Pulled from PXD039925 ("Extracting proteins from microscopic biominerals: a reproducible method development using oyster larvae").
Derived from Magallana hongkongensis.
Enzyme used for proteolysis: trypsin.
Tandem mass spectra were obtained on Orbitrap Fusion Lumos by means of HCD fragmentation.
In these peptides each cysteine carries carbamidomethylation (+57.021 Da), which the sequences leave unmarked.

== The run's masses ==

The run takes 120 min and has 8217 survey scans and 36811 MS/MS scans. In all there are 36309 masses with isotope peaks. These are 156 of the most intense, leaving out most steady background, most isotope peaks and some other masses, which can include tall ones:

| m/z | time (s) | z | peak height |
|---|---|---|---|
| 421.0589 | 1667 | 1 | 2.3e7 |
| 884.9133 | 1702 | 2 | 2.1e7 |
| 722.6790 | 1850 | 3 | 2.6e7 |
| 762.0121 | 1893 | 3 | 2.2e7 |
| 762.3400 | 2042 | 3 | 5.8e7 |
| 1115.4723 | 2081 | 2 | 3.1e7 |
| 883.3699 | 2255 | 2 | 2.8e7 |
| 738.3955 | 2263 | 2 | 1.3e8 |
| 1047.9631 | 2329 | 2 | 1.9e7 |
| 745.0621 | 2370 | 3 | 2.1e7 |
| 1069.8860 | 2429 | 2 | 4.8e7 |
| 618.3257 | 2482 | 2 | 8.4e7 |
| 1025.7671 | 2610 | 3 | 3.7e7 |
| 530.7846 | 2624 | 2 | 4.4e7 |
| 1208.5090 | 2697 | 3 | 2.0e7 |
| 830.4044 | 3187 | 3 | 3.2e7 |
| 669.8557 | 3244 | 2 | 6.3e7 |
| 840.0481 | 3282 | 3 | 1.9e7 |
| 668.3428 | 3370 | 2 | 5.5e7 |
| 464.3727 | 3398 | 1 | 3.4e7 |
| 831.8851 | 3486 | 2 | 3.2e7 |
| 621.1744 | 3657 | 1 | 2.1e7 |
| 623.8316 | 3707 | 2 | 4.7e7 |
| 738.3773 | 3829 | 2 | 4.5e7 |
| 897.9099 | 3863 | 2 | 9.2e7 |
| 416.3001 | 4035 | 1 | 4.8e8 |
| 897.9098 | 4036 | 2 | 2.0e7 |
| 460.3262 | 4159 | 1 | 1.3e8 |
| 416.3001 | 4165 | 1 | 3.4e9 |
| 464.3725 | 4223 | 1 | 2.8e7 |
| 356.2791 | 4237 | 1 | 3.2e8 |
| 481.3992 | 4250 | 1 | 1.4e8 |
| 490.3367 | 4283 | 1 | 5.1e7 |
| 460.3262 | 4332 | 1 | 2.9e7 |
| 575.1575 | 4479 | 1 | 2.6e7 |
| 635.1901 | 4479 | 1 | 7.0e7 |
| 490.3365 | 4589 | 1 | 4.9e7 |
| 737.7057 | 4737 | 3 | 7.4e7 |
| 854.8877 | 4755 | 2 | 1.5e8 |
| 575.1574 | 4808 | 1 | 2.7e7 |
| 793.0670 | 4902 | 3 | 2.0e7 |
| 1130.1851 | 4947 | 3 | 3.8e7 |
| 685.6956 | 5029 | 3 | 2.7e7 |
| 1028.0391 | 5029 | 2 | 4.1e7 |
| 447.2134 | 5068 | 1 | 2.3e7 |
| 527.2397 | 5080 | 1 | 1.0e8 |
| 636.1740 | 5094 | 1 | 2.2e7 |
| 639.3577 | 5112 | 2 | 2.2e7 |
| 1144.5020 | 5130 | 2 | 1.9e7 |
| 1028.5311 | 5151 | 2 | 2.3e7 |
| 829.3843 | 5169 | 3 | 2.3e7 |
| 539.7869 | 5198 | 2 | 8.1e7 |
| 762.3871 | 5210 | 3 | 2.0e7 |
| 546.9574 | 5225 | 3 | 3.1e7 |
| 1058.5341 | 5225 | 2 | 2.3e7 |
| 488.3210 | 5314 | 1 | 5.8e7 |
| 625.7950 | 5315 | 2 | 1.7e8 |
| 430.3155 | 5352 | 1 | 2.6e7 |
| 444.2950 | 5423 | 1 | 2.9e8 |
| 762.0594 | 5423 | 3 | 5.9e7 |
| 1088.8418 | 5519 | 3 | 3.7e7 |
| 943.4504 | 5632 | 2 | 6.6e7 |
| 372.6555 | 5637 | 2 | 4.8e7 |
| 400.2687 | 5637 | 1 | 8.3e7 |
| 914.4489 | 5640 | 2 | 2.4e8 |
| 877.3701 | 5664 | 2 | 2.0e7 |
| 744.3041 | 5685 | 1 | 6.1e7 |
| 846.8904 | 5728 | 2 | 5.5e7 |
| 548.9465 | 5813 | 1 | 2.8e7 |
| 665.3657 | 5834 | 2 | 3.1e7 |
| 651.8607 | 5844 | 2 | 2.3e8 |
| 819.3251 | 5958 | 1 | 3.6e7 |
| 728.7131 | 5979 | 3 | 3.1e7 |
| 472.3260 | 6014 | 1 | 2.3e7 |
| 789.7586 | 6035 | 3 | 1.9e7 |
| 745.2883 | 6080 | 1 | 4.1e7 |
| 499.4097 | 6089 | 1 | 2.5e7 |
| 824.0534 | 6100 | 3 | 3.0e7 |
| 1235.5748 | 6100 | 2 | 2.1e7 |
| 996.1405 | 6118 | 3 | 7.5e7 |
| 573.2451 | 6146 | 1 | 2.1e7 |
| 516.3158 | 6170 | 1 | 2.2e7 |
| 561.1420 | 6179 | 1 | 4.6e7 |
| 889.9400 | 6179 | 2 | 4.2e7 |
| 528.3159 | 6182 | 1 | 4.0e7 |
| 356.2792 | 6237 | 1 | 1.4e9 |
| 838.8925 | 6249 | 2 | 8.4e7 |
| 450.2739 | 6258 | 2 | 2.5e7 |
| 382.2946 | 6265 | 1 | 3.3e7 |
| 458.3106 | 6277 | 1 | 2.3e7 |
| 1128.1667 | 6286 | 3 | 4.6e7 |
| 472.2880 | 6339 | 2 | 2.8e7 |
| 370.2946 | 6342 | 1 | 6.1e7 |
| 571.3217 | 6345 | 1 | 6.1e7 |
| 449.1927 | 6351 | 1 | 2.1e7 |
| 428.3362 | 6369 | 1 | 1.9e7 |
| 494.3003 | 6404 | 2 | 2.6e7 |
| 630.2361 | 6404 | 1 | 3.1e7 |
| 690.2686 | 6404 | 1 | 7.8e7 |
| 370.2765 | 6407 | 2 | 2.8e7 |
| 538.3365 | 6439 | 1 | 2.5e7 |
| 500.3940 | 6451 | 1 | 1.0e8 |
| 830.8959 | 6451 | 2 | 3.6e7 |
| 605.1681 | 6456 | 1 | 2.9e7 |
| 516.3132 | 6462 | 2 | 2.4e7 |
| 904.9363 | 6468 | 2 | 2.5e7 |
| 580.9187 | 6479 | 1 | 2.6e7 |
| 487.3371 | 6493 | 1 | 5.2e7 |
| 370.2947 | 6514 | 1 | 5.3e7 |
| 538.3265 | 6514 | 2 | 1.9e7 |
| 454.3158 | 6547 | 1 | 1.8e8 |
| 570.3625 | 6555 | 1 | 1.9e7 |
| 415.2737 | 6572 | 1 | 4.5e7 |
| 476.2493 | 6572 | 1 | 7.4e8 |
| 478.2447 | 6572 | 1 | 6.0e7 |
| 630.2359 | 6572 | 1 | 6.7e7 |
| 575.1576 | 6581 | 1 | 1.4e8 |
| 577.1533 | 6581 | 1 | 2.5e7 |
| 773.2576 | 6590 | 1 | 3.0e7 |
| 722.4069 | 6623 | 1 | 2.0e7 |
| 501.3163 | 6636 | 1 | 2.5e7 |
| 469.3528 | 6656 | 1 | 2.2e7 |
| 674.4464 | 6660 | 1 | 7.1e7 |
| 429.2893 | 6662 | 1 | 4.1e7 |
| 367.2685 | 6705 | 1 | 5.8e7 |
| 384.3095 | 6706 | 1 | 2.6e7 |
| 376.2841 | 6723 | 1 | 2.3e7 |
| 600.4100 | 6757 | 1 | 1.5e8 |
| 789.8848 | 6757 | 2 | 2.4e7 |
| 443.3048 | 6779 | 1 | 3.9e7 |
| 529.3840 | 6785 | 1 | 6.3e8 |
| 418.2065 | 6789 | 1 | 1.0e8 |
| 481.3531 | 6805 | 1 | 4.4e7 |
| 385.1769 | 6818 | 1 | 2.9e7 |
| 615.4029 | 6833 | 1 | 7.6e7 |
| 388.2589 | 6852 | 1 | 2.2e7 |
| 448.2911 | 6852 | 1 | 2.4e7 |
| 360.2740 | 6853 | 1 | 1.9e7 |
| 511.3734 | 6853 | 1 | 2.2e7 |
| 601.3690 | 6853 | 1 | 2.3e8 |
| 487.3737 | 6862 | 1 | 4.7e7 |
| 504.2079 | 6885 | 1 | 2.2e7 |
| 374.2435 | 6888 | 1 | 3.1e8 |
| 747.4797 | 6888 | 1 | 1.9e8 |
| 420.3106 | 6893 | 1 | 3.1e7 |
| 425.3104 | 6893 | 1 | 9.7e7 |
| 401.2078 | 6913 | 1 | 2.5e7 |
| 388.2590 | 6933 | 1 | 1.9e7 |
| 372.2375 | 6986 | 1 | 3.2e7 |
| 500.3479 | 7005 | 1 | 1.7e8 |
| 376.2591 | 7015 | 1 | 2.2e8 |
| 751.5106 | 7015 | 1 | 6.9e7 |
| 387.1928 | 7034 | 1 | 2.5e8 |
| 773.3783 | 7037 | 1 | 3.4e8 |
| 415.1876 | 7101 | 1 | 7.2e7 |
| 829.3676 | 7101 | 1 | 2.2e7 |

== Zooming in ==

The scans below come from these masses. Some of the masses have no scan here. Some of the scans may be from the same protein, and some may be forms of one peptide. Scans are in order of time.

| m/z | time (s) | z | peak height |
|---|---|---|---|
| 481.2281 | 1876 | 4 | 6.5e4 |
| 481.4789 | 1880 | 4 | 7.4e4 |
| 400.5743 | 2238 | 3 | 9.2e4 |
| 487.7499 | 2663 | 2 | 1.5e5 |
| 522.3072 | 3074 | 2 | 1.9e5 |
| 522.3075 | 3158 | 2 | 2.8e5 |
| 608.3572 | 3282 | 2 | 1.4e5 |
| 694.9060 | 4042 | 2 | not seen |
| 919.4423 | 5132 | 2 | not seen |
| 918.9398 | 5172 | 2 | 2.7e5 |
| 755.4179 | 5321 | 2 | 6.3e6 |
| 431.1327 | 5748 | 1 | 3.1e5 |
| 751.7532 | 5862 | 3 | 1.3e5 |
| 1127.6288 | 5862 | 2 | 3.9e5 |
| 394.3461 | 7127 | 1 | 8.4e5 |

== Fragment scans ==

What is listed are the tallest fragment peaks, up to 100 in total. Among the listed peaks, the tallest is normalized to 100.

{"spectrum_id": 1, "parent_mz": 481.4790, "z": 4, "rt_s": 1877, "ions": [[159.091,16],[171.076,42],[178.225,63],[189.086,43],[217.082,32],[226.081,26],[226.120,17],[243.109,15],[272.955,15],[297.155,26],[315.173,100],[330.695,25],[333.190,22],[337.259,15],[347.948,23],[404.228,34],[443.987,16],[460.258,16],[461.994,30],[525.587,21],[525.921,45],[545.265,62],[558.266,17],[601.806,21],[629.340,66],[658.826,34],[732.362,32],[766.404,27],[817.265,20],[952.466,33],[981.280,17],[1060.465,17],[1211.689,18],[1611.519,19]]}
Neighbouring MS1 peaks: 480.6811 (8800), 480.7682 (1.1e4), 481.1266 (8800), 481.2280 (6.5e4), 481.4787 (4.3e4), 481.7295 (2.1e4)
Peptide candidates:
1. TDNQFNLHADHPQAWK with an M+1 precursor	0.99
Matched peaks:
159.091 imm. W
189.086 a2
217.082 b2
226.120 int. PQ
243.109 int. NQ
297.155 int. PQA
315.173 y5^2+
333.190 y2
404.228 y3
545.265 y9^2+
601.806 y10^2+
629.340 y5
658.826 y11^2+
732.362 y12^2+
766.404 y6
952.466 y8

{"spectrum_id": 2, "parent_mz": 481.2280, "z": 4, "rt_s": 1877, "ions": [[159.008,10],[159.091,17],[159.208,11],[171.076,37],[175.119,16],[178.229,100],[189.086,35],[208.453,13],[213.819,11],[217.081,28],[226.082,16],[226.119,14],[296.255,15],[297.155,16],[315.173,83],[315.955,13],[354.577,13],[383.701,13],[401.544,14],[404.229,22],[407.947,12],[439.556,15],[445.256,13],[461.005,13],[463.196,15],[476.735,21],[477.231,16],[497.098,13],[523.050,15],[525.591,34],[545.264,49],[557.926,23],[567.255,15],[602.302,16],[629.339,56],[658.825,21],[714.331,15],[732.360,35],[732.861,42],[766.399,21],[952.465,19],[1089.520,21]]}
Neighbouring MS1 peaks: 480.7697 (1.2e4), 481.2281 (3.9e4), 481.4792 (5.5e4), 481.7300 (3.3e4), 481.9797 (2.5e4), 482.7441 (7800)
Peptide candidates:
1. TDNQFNLHADHPQAWK	0.99
Matched peaks:
159.091 imm. W
189.086 a2
217.081 b2
226.119 int. PQ
297.155 int. PQA
315.173 y5^2+
383.701 y6^2+
401.544 y10^3+
404.229 y3
439.556 y11^3+
476.735 y8^2+
545.264 y9^2+
629.339 y5
658.825 y11^2+
732.360 y12^2+
732.861 y12^2+ iso1
766.399 y6
952.465 y8
1089.520 y9

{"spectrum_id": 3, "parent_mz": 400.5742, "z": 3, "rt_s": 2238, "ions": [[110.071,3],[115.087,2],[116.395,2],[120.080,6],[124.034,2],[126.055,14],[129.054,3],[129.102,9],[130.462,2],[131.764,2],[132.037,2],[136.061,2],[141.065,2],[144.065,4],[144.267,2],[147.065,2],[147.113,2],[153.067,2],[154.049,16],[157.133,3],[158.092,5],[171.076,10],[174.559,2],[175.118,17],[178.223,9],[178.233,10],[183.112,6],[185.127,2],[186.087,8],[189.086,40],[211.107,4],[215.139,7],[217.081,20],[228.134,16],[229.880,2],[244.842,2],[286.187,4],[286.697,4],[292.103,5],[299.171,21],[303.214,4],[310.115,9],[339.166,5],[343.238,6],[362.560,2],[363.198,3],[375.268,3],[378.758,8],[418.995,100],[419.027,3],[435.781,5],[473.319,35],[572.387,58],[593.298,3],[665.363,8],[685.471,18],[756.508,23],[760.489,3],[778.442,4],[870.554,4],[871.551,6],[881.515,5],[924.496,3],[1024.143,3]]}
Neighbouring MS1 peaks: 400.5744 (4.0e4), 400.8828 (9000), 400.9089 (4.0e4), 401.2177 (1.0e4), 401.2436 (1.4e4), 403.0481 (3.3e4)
Peptide candidates:
1. SELNAIVGIKR	0.99
Matched peaks:
157.133 int. AI-CO
158.092 y1-NH3
175.118 y1
185.127 int. AI
186.087 int. NA
189.086 a2
217.081 b2
228.134 int. LN
286.187 y2-NH3
286.697 y5^2+
299.171 int. LNA
303.214 y2
343.238 y6^2+
378.758 y7^2+
435.781 y8^2+
473.319 y4
572.387 y5
685.471 y6
756.508 y7
870.554 y8

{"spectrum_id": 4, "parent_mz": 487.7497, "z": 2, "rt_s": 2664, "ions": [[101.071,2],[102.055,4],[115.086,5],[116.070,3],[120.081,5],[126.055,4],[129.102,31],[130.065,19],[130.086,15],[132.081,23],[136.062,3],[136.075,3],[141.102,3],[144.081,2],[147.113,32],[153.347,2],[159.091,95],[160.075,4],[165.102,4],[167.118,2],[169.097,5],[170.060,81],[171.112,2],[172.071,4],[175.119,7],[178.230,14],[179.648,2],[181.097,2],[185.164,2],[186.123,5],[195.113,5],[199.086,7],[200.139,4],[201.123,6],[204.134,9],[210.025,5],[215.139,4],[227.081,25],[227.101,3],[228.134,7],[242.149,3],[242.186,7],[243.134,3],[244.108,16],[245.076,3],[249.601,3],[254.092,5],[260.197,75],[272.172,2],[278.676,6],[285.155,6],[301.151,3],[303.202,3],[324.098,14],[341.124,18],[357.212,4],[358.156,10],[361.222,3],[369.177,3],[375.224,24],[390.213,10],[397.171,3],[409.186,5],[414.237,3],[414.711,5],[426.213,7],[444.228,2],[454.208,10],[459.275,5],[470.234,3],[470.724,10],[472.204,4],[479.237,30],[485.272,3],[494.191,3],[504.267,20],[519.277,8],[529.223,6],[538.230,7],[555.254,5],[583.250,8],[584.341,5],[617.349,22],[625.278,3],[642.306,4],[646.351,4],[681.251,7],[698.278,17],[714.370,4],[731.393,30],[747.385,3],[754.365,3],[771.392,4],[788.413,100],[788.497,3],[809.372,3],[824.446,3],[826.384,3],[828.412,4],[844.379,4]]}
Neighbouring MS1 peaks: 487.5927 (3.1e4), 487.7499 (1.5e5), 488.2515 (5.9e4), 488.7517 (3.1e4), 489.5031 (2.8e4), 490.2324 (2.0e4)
Peptide candidates:
1. WGNLEDLK	0.99
Matched peaks:
102.055 imm. E
129.102 y1-H2O
130.086 y1-NH3
147.113 y1
159.091 imm. W
172.071 int. GN
200.139 int. NL-CO
215.139 int. LE-CO
228.134 int. NL
242.186 y2-H2O
243.134 int. LE
244.108 b2
245.076 int. ED
260.197 y2
285.155 int. GNL
341.124 b3-NH3
357.212 y3-H2O
375.224 y3
454.208 b4-NH3
472.204 int. NLED
479.237 precursor-NH3^2+
504.267 y4
583.250 b5-NH3
617.349 y5
698.278 b6-NH3
714.370 y6-NH3
731.393 y6
771.392 y7-NH3
788.413 y7

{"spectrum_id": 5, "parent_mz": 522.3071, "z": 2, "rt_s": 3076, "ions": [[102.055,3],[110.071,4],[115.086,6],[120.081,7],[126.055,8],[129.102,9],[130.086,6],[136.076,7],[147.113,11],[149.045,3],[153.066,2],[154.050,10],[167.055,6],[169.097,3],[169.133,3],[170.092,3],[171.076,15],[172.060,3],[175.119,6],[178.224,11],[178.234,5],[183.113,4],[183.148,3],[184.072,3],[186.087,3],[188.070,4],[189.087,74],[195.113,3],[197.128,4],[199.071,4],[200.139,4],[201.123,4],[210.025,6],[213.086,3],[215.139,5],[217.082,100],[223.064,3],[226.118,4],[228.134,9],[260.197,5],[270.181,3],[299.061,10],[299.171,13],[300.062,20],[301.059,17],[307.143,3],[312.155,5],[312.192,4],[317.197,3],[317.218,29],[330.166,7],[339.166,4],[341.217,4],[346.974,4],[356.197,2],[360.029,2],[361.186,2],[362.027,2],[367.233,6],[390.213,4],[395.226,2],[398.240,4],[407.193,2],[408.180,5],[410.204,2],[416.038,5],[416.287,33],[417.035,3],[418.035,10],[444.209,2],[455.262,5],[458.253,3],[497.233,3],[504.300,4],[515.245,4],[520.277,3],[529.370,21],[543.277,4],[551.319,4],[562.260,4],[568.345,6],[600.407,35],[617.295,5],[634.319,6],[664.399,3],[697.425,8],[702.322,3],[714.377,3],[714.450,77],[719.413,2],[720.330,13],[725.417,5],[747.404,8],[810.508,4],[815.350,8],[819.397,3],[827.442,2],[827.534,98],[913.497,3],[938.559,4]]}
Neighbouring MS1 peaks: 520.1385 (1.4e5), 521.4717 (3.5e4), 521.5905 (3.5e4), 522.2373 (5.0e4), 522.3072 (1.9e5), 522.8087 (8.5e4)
Against scan 3, this peptide measures about 156.10 Da lighter. Recurring here: that scan's b2. Moved by the same mass: scan 3's y2 to 147.113 (y1 here), y4 to 317.218 (y3 here), y5 to 416.287 (y4 here), y6 to 529.370 (y5 here), y7 to 600.407 (y6 here).
Peptide candidates:
1. SELNAIVGIK	0.99
Matched peaks:
102.055 imm. E
129.102 y1-H2O
130.086 y1-NH3
147.113 y1
186.087 int. NA
189.087 a2
199.071 b2-H2O
200.139 int. LN-CO
217.082 b2
228.134 int. LN
260.197 y2
270.181 int. IVG
299.171 int. LNA
312.155 b3-H2O
317.218 y3
330.166 b3
341.217 int. AIVG
398.240 int. NAIV
416.287 y4
444.209 b4
497.233 b5-H2O
515.245 b5
529.370 y5
600.407 y6
697.425 y7-NH3
714.450 y7
810.508 y8-NH3
827.534 y8
938.559 y9-H2O

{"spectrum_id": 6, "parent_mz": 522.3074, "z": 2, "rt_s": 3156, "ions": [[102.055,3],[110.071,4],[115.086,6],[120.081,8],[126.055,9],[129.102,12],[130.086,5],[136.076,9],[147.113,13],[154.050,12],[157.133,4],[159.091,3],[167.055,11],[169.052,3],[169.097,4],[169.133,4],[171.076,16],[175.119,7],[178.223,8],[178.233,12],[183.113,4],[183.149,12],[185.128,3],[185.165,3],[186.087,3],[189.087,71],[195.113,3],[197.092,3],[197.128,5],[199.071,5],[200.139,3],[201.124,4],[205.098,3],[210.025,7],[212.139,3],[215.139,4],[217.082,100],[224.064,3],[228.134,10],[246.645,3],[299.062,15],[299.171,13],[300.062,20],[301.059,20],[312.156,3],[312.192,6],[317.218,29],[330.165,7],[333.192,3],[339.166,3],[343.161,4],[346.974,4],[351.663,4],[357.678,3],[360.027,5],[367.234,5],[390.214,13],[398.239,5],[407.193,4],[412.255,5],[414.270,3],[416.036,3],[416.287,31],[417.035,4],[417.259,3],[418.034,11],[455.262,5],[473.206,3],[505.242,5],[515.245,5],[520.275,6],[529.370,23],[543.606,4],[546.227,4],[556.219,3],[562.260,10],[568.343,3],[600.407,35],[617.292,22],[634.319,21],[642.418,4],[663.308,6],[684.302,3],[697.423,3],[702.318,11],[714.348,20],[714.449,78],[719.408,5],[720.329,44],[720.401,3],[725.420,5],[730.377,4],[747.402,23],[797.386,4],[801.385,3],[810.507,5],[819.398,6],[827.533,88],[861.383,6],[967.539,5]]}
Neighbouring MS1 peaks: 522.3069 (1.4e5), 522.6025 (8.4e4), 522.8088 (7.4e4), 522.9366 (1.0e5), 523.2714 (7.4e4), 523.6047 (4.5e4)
The same precursor as scan 5. Recurring here: that scan's b5, y1, y3, y4, y5, y6, y7 and y8.
Peptide candidates:
1. SELNAIVGIK	0.99
Matched peaks:
102.055 imm. E
129.102 y1-H2O
130.086 y1-NH3
147.113 y1
157.133 int. AI-CO
185.128 int. AI
186.087 int. NA
189.087 a2
199.071 b2-H2O
200.139 int. LN-CO
217.082 b2
228.134 int. LN
299.171 int. LNA
312.156 b3-H2O
317.218 y3
330.165 b3
398.239 int. NAIV
412.255 int. LNAI
414.270 y8^2+
416.287 y4
515.245 b5
529.370 y5
600.407 y6
697.423 y7-NH3
714.449 y7
810.507 y8-NH3
827.533 y8

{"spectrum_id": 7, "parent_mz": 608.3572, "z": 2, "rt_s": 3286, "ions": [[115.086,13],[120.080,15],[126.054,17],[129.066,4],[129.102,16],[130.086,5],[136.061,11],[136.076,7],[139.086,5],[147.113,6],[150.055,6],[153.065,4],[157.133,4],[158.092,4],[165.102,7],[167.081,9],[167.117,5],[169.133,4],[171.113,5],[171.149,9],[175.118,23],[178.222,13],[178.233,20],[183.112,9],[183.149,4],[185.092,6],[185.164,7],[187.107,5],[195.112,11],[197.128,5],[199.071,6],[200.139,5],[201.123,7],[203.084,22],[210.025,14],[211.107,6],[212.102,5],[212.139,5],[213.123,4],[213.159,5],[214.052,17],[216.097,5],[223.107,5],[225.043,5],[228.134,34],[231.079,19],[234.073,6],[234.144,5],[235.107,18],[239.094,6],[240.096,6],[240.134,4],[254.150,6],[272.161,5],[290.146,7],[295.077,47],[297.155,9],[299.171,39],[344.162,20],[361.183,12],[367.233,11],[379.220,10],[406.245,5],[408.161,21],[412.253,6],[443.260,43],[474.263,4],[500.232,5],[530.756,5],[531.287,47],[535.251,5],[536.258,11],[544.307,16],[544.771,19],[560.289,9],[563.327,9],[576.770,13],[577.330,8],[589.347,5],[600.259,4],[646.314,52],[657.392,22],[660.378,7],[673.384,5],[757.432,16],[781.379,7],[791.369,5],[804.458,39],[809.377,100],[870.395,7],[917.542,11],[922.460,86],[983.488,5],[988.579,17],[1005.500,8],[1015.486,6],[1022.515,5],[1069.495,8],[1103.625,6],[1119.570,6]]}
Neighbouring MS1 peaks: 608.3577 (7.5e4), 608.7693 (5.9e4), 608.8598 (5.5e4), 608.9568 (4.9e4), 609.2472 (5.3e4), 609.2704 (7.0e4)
Peptide candidates:
1. INALFLTPAQK	0.98
Matched peaks:
120.080 imm. F
129.102 y1-H2O
130.086 y1-NH3
147.113 y1
200.139 a2
211.107 b2-NH3
228.134 b2
297.155 int. PAQ
299.171 b3
412.253 b4
443.260 y4
544.307 y5
657.392 y6
804.458 y7
917.542 y8
988.579 y9
Probable co-eluting peptide: M[Oxidation]M[Oxidation]LYDGLADR, charge 2, m/z 608.77; its peaks: y1 175.118, y2 290.146, b2 295.077, y3 361.183, b3 408.161, y4 474.263, y5 531.287, y6 646.314, y7 809.377, y8 922.460, y9 1069.495

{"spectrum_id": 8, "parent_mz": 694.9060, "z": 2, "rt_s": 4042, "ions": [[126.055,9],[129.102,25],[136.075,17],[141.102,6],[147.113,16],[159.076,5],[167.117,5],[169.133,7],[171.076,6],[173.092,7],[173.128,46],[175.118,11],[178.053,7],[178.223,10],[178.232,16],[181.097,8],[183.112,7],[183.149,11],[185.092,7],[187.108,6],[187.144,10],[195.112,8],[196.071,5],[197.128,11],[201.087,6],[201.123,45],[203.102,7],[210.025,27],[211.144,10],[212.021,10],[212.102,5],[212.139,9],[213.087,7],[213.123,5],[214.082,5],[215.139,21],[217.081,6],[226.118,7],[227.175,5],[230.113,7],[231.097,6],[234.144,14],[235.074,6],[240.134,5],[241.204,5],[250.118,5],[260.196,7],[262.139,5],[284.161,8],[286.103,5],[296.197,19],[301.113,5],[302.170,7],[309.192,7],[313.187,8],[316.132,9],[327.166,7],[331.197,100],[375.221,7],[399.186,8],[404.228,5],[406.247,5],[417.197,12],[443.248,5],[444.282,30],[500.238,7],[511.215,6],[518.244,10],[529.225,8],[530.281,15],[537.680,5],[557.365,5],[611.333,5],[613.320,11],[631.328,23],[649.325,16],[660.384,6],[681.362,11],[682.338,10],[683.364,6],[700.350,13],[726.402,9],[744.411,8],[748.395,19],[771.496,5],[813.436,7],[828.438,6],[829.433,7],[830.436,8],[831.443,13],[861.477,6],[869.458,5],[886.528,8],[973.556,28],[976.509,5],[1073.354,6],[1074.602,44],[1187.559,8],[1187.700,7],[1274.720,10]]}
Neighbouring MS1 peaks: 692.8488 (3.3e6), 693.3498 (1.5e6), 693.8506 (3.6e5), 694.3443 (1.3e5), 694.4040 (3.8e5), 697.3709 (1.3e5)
Peptide candidates:
1. IPTTSDTLIIPSK with an M+3 precursor	0.90
Matched peaks:
129.102 y1-H2O
147.113 y1
183.149 a2
211.144 b2
234.144 y2
313.187 y3-H2O
331.197 y3
417.197 int. SDTL
443.248 int. DTLI
444.282 y4
557.365 y5
771.496 y7
829.433 b8
830.436 b8 iso1
831.443 b8 iso2
886.528 y8
973.556 y9
1074.602 y10

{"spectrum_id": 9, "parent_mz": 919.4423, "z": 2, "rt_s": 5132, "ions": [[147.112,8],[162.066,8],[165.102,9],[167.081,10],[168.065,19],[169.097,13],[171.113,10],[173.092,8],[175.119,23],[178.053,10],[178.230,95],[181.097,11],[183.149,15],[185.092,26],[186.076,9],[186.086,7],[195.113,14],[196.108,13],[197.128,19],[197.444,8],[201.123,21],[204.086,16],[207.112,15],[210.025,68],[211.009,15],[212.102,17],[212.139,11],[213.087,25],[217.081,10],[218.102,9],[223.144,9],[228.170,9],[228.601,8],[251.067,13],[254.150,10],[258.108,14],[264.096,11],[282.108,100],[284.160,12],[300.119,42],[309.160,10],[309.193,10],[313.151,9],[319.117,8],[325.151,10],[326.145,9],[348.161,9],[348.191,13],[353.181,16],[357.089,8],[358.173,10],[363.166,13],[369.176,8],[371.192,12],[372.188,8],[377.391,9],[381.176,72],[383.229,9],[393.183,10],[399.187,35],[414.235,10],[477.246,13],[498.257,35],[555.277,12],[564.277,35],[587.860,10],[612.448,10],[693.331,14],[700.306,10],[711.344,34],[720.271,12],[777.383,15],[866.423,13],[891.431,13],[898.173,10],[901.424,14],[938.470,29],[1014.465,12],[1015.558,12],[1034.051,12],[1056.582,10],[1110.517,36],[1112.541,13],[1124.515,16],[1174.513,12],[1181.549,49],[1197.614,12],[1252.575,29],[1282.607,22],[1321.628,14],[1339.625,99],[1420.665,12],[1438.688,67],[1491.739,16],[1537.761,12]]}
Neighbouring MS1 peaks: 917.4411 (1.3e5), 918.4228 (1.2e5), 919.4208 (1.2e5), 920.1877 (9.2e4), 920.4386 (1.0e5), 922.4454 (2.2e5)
Peptide candidates:
1. DPSVVGTAGDNIFSGSWK with an M+1 precursor	0.99
Matched peaks:
147.112 y1
173.092 int. TA
185.092 a2
213.087 b2
282.108 b3-H2O
284.160 int. PSV
300.119 b3
348.191 int. IFS
371.192 a4
381.176 b4-H2O
383.229 int. PSVV
399.187 b4
477.246 y4
498.257 b5
555.277 b6
564.277 y5
693.331 y6-H2O
711.344 y6
938.470 y8
1110.517 y10
1181.549 y11
1282.607 y12
1339.625 y13
1438.688 y14
1537.761 y15

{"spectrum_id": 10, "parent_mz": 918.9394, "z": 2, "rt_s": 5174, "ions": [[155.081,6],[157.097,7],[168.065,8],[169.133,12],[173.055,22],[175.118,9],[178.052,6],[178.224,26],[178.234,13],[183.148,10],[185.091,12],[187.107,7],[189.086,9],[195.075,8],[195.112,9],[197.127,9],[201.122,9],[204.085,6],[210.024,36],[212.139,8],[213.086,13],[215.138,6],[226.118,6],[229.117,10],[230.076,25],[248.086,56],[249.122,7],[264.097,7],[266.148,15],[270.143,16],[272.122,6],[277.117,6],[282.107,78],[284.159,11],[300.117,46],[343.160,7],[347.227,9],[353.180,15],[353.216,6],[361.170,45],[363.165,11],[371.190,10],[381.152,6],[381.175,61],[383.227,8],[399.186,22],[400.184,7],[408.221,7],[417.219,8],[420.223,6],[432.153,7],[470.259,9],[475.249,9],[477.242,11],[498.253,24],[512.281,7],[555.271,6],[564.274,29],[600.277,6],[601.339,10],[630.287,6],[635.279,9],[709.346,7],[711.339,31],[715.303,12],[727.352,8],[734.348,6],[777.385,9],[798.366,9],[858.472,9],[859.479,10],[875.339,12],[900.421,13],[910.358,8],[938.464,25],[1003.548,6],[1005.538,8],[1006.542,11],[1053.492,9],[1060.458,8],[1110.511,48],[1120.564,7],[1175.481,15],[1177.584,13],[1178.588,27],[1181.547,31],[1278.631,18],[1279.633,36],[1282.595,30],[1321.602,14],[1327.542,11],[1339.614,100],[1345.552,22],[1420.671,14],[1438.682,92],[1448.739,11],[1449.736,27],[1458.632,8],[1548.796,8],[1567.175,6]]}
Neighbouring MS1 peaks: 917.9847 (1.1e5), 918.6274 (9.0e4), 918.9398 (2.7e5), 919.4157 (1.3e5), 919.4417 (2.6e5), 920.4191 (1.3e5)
Peptide candidates:
1. DPSVVGTAGDNIFSGSWK	0.99
Matched peaks:
157.097 int. VG
173.055 int. GD
185.091 a2
187.107 int. SV
195.075 b2-H2O
213.086 b2
230.076 int. DN
266.148 int. PSV-H2O
272.122 a3
282.107 b3-H2O
284.159 int. PSV
300.117 b3
343.160 int. DNI
371.190 a4
381.175 b4-H2O
383.227 int. PSVV
399.186 b4
420.223 y3
470.259 a5
477.242 y4
498.253 b5
555.271 b6
564.274 y5
709.346 b8-H2O
711.339 y6
727.352 b8
938.464 y8
1053.492 y9
1110.511 y10
1181.547 y11
1282.595 y12
1321.602 y13-H2O
1339.614 y13
1420.671 y14-H2O
1438.682 y14

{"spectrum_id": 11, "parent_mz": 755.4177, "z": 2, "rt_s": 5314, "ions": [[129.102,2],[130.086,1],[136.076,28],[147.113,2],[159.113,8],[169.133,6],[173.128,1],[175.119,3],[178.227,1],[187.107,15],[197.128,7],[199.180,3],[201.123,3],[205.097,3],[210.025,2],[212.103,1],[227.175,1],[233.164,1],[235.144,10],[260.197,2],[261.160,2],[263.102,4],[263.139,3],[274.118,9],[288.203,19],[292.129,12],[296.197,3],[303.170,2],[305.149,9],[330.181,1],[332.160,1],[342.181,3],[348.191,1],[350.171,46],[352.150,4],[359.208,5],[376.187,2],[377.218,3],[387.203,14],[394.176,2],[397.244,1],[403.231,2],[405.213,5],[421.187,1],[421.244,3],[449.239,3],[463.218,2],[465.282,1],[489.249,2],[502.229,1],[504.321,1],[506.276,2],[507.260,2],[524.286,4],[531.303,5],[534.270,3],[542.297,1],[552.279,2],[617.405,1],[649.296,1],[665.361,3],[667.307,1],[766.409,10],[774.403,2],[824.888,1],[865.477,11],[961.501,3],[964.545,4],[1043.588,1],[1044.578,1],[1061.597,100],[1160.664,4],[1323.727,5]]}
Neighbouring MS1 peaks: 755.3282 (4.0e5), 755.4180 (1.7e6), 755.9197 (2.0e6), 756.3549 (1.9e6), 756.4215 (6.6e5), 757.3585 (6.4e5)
Peptide candidates:
1. SVYVPVVTYVDLR	0.99
Matched peaks:
136.076 imm. Y
159.113 a2
169.133 int. VP-CO
173.128 int. VT-CO
175.119 y1
187.107 b2
197.128 int. VP
201.123 int. VT
235.144 int. VY-CO
263.139 int. VY
288.203 y2
296.197 int. VPV
332.160 b3-H2O
350.171 b3
397.244 int. PVVT
403.231 y3
421.244 a4
449.239 b4
531.303 y9^2+
665.361 y5
766.409 y6
865.477 y7
964.545 y8
1043.588 y9-H2O
1044.578 y9-NH3
1061.597 y9
1160.664 y10
1323.727 y11

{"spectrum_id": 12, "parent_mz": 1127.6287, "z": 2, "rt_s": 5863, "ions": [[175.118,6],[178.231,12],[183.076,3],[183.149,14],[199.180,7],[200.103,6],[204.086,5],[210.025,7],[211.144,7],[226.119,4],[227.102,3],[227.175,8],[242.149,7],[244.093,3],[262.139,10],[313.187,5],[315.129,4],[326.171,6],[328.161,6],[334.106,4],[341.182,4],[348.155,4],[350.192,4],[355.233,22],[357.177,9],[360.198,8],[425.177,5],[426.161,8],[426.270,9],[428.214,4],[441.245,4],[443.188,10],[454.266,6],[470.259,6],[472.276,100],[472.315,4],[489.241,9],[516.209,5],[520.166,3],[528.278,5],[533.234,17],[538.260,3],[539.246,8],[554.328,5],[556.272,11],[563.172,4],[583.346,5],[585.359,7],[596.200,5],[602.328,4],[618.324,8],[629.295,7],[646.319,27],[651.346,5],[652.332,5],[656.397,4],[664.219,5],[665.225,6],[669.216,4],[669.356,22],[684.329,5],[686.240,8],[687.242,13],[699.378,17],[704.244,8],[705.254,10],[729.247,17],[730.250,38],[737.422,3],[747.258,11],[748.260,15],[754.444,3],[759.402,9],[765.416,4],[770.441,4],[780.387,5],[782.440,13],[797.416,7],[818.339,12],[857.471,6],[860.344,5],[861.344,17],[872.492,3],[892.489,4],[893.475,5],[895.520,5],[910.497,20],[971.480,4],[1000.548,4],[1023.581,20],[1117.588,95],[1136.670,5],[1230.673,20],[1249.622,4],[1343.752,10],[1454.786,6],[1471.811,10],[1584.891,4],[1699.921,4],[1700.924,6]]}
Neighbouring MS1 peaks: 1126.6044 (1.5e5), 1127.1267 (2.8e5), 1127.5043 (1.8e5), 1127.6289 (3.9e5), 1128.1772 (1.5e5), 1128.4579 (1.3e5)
Peptide candidates:
1. IIQAQDIQLIPYSNAIPLDK with an M+1 precursor	0.99
Matched peaks:
183.149 int. IP-CO
199.180 a2
200.103 int. QA
211.144 int. IP
227.175 b2
242.149 int. IQ
244.093 int. QD
262.139 y2
313.187 int. IQA
315.129 int. AQD
326.171 int. PLD
328.161 int. QAQ
348.155 int. PYS
355.233 b3
357.177 int. QDI
426.270 b4
428.214 int. AQDI
441.245 int. IQAQ
443.188 int. QAQD
454.266 y4-H2O
470.259 int. DIQL
472.276 y4
533.234 int. PYSNA
554.328 b5
585.359 y5
646.319 int. PYSNAI
651.346 b6-H2O
652.332 b6-NH3
656.397 y6
669.356 b6
754.444 a7
765.416 b7-NH3
770.441 y7
782.440 b7
857.471 y8
892.489 b8-H2O
893.475 b8-NH3
910.497 b8
1023.581 b9
1117.588 y10
1136.670 b10
1230.673 y11
1343.752 y12
1454.786 y13-NH3
1471.811 y13
1584.891 y14
1699.921 y15
1700.924 y15 iso1

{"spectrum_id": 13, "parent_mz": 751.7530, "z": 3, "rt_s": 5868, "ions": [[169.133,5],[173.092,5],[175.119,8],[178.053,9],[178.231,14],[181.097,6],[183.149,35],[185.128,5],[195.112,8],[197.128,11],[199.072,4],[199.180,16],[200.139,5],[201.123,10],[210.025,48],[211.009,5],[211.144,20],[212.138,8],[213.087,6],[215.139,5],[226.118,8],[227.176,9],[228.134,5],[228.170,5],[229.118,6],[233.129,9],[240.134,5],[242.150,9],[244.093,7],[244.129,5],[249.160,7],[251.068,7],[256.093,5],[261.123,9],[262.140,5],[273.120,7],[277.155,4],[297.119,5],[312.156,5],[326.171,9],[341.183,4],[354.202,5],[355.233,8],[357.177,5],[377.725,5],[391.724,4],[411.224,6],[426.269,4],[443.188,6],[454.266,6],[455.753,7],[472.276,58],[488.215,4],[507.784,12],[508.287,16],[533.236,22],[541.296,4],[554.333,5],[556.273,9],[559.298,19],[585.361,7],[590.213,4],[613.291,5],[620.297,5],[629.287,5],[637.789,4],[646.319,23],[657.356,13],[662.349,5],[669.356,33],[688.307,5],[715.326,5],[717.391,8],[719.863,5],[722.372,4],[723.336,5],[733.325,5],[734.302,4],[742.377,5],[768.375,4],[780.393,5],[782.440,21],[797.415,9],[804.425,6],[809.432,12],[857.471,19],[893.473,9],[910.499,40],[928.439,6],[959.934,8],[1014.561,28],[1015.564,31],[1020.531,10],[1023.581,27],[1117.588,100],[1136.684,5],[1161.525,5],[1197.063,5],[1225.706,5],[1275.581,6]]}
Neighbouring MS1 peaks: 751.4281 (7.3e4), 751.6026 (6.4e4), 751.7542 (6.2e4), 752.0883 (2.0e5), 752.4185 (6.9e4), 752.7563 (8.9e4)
Peptide candidates:
1. IIQAQDIQLIPYSNAIPLDK	0.99
Matched peaks:
199.180 a2
227.176 b2
244.129 y2-H2O
262.140 y2
273.120 int. SNA
326.171 int. PLD
355.233 b3
357.177 int. QDI
426.269 b4
443.188 int. QAQD
454.266 y4-H2O
472.276 y4
533.236 int. PYSNA
554.333 b5
559.298 y10^2+
585.361 y5
646.319 int. PYSNAI
669.356 b6
782.440 b7
857.471 y8
893.473 b8-NH3
910.499 b8
1020.531 y9
1023.581 b9
1117.588 y10

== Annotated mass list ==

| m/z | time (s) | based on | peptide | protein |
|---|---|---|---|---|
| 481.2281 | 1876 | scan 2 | TDNQFNLHADHPQAWK | Uncharacterized protein (A0A8W8KSL7) |
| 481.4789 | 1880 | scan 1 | TDNQFNLHADHPQAWK with an M+1 precursor | Uncharacterized protein (A0A8W8KSL7) |
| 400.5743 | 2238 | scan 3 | SELNAIVGIKR | Uncharacterized protein (A0A8W8KSL7) |
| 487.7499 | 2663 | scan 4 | WGNLEDLK | Uncharacterized protein (A0A8W8KSL7) |
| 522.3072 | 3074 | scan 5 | SELNAIVGIK | Uncharacterized protein (A0A8W8KSL7) |
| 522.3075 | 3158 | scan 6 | SELNAIVGIK | Uncharacterized protein (A0A8W8KSL7) |
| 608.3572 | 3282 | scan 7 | INALFLTPAQK | Uncharacterized protein (A0A8W8KSL7) |
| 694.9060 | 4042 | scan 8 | IPTTSDTLIIPSK with an M+3 precursor | Uncharacterized protein (A0A8W8KSL7) |
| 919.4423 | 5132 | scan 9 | DPSVVGTAGDNIFSGSWK with an M+1 precursor | Uncharacterized protein (A0A8W8KSL7) |
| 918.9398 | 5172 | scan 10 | DPSVVGTAGDNIFSGSWK | Uncharacterized protein (A0A8W8KSL7) |
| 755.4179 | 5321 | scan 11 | SVYVPVVTYVDLR | Uncharacterized protein (A0A8W8KSL7) |
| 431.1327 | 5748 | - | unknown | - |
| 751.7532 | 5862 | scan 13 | IIQAQDIQLIPYSNAIPLDK | Uncharacterized protein (A0A8W8KSL7) |
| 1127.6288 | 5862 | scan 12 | IIQAQDIQLIPYSNAIPLDK with an M+1 precursor | Uncharacterized protein (A0A8W8KSL7) |
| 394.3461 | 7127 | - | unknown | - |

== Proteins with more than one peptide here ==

- Scans 1, 2, 3, 4, 5, 6, 7, 8, 9, 10, 11, 12 and 13: 9 peptides of Uncharacterized protein (A0A8W8KSL7, Magallana gigas). These scans cover residues 31-38, 531-546, 727-737, 967-979, 1178-1197, 1326-1336, 1503-1520 and 1604-1616 of its 1616 residues.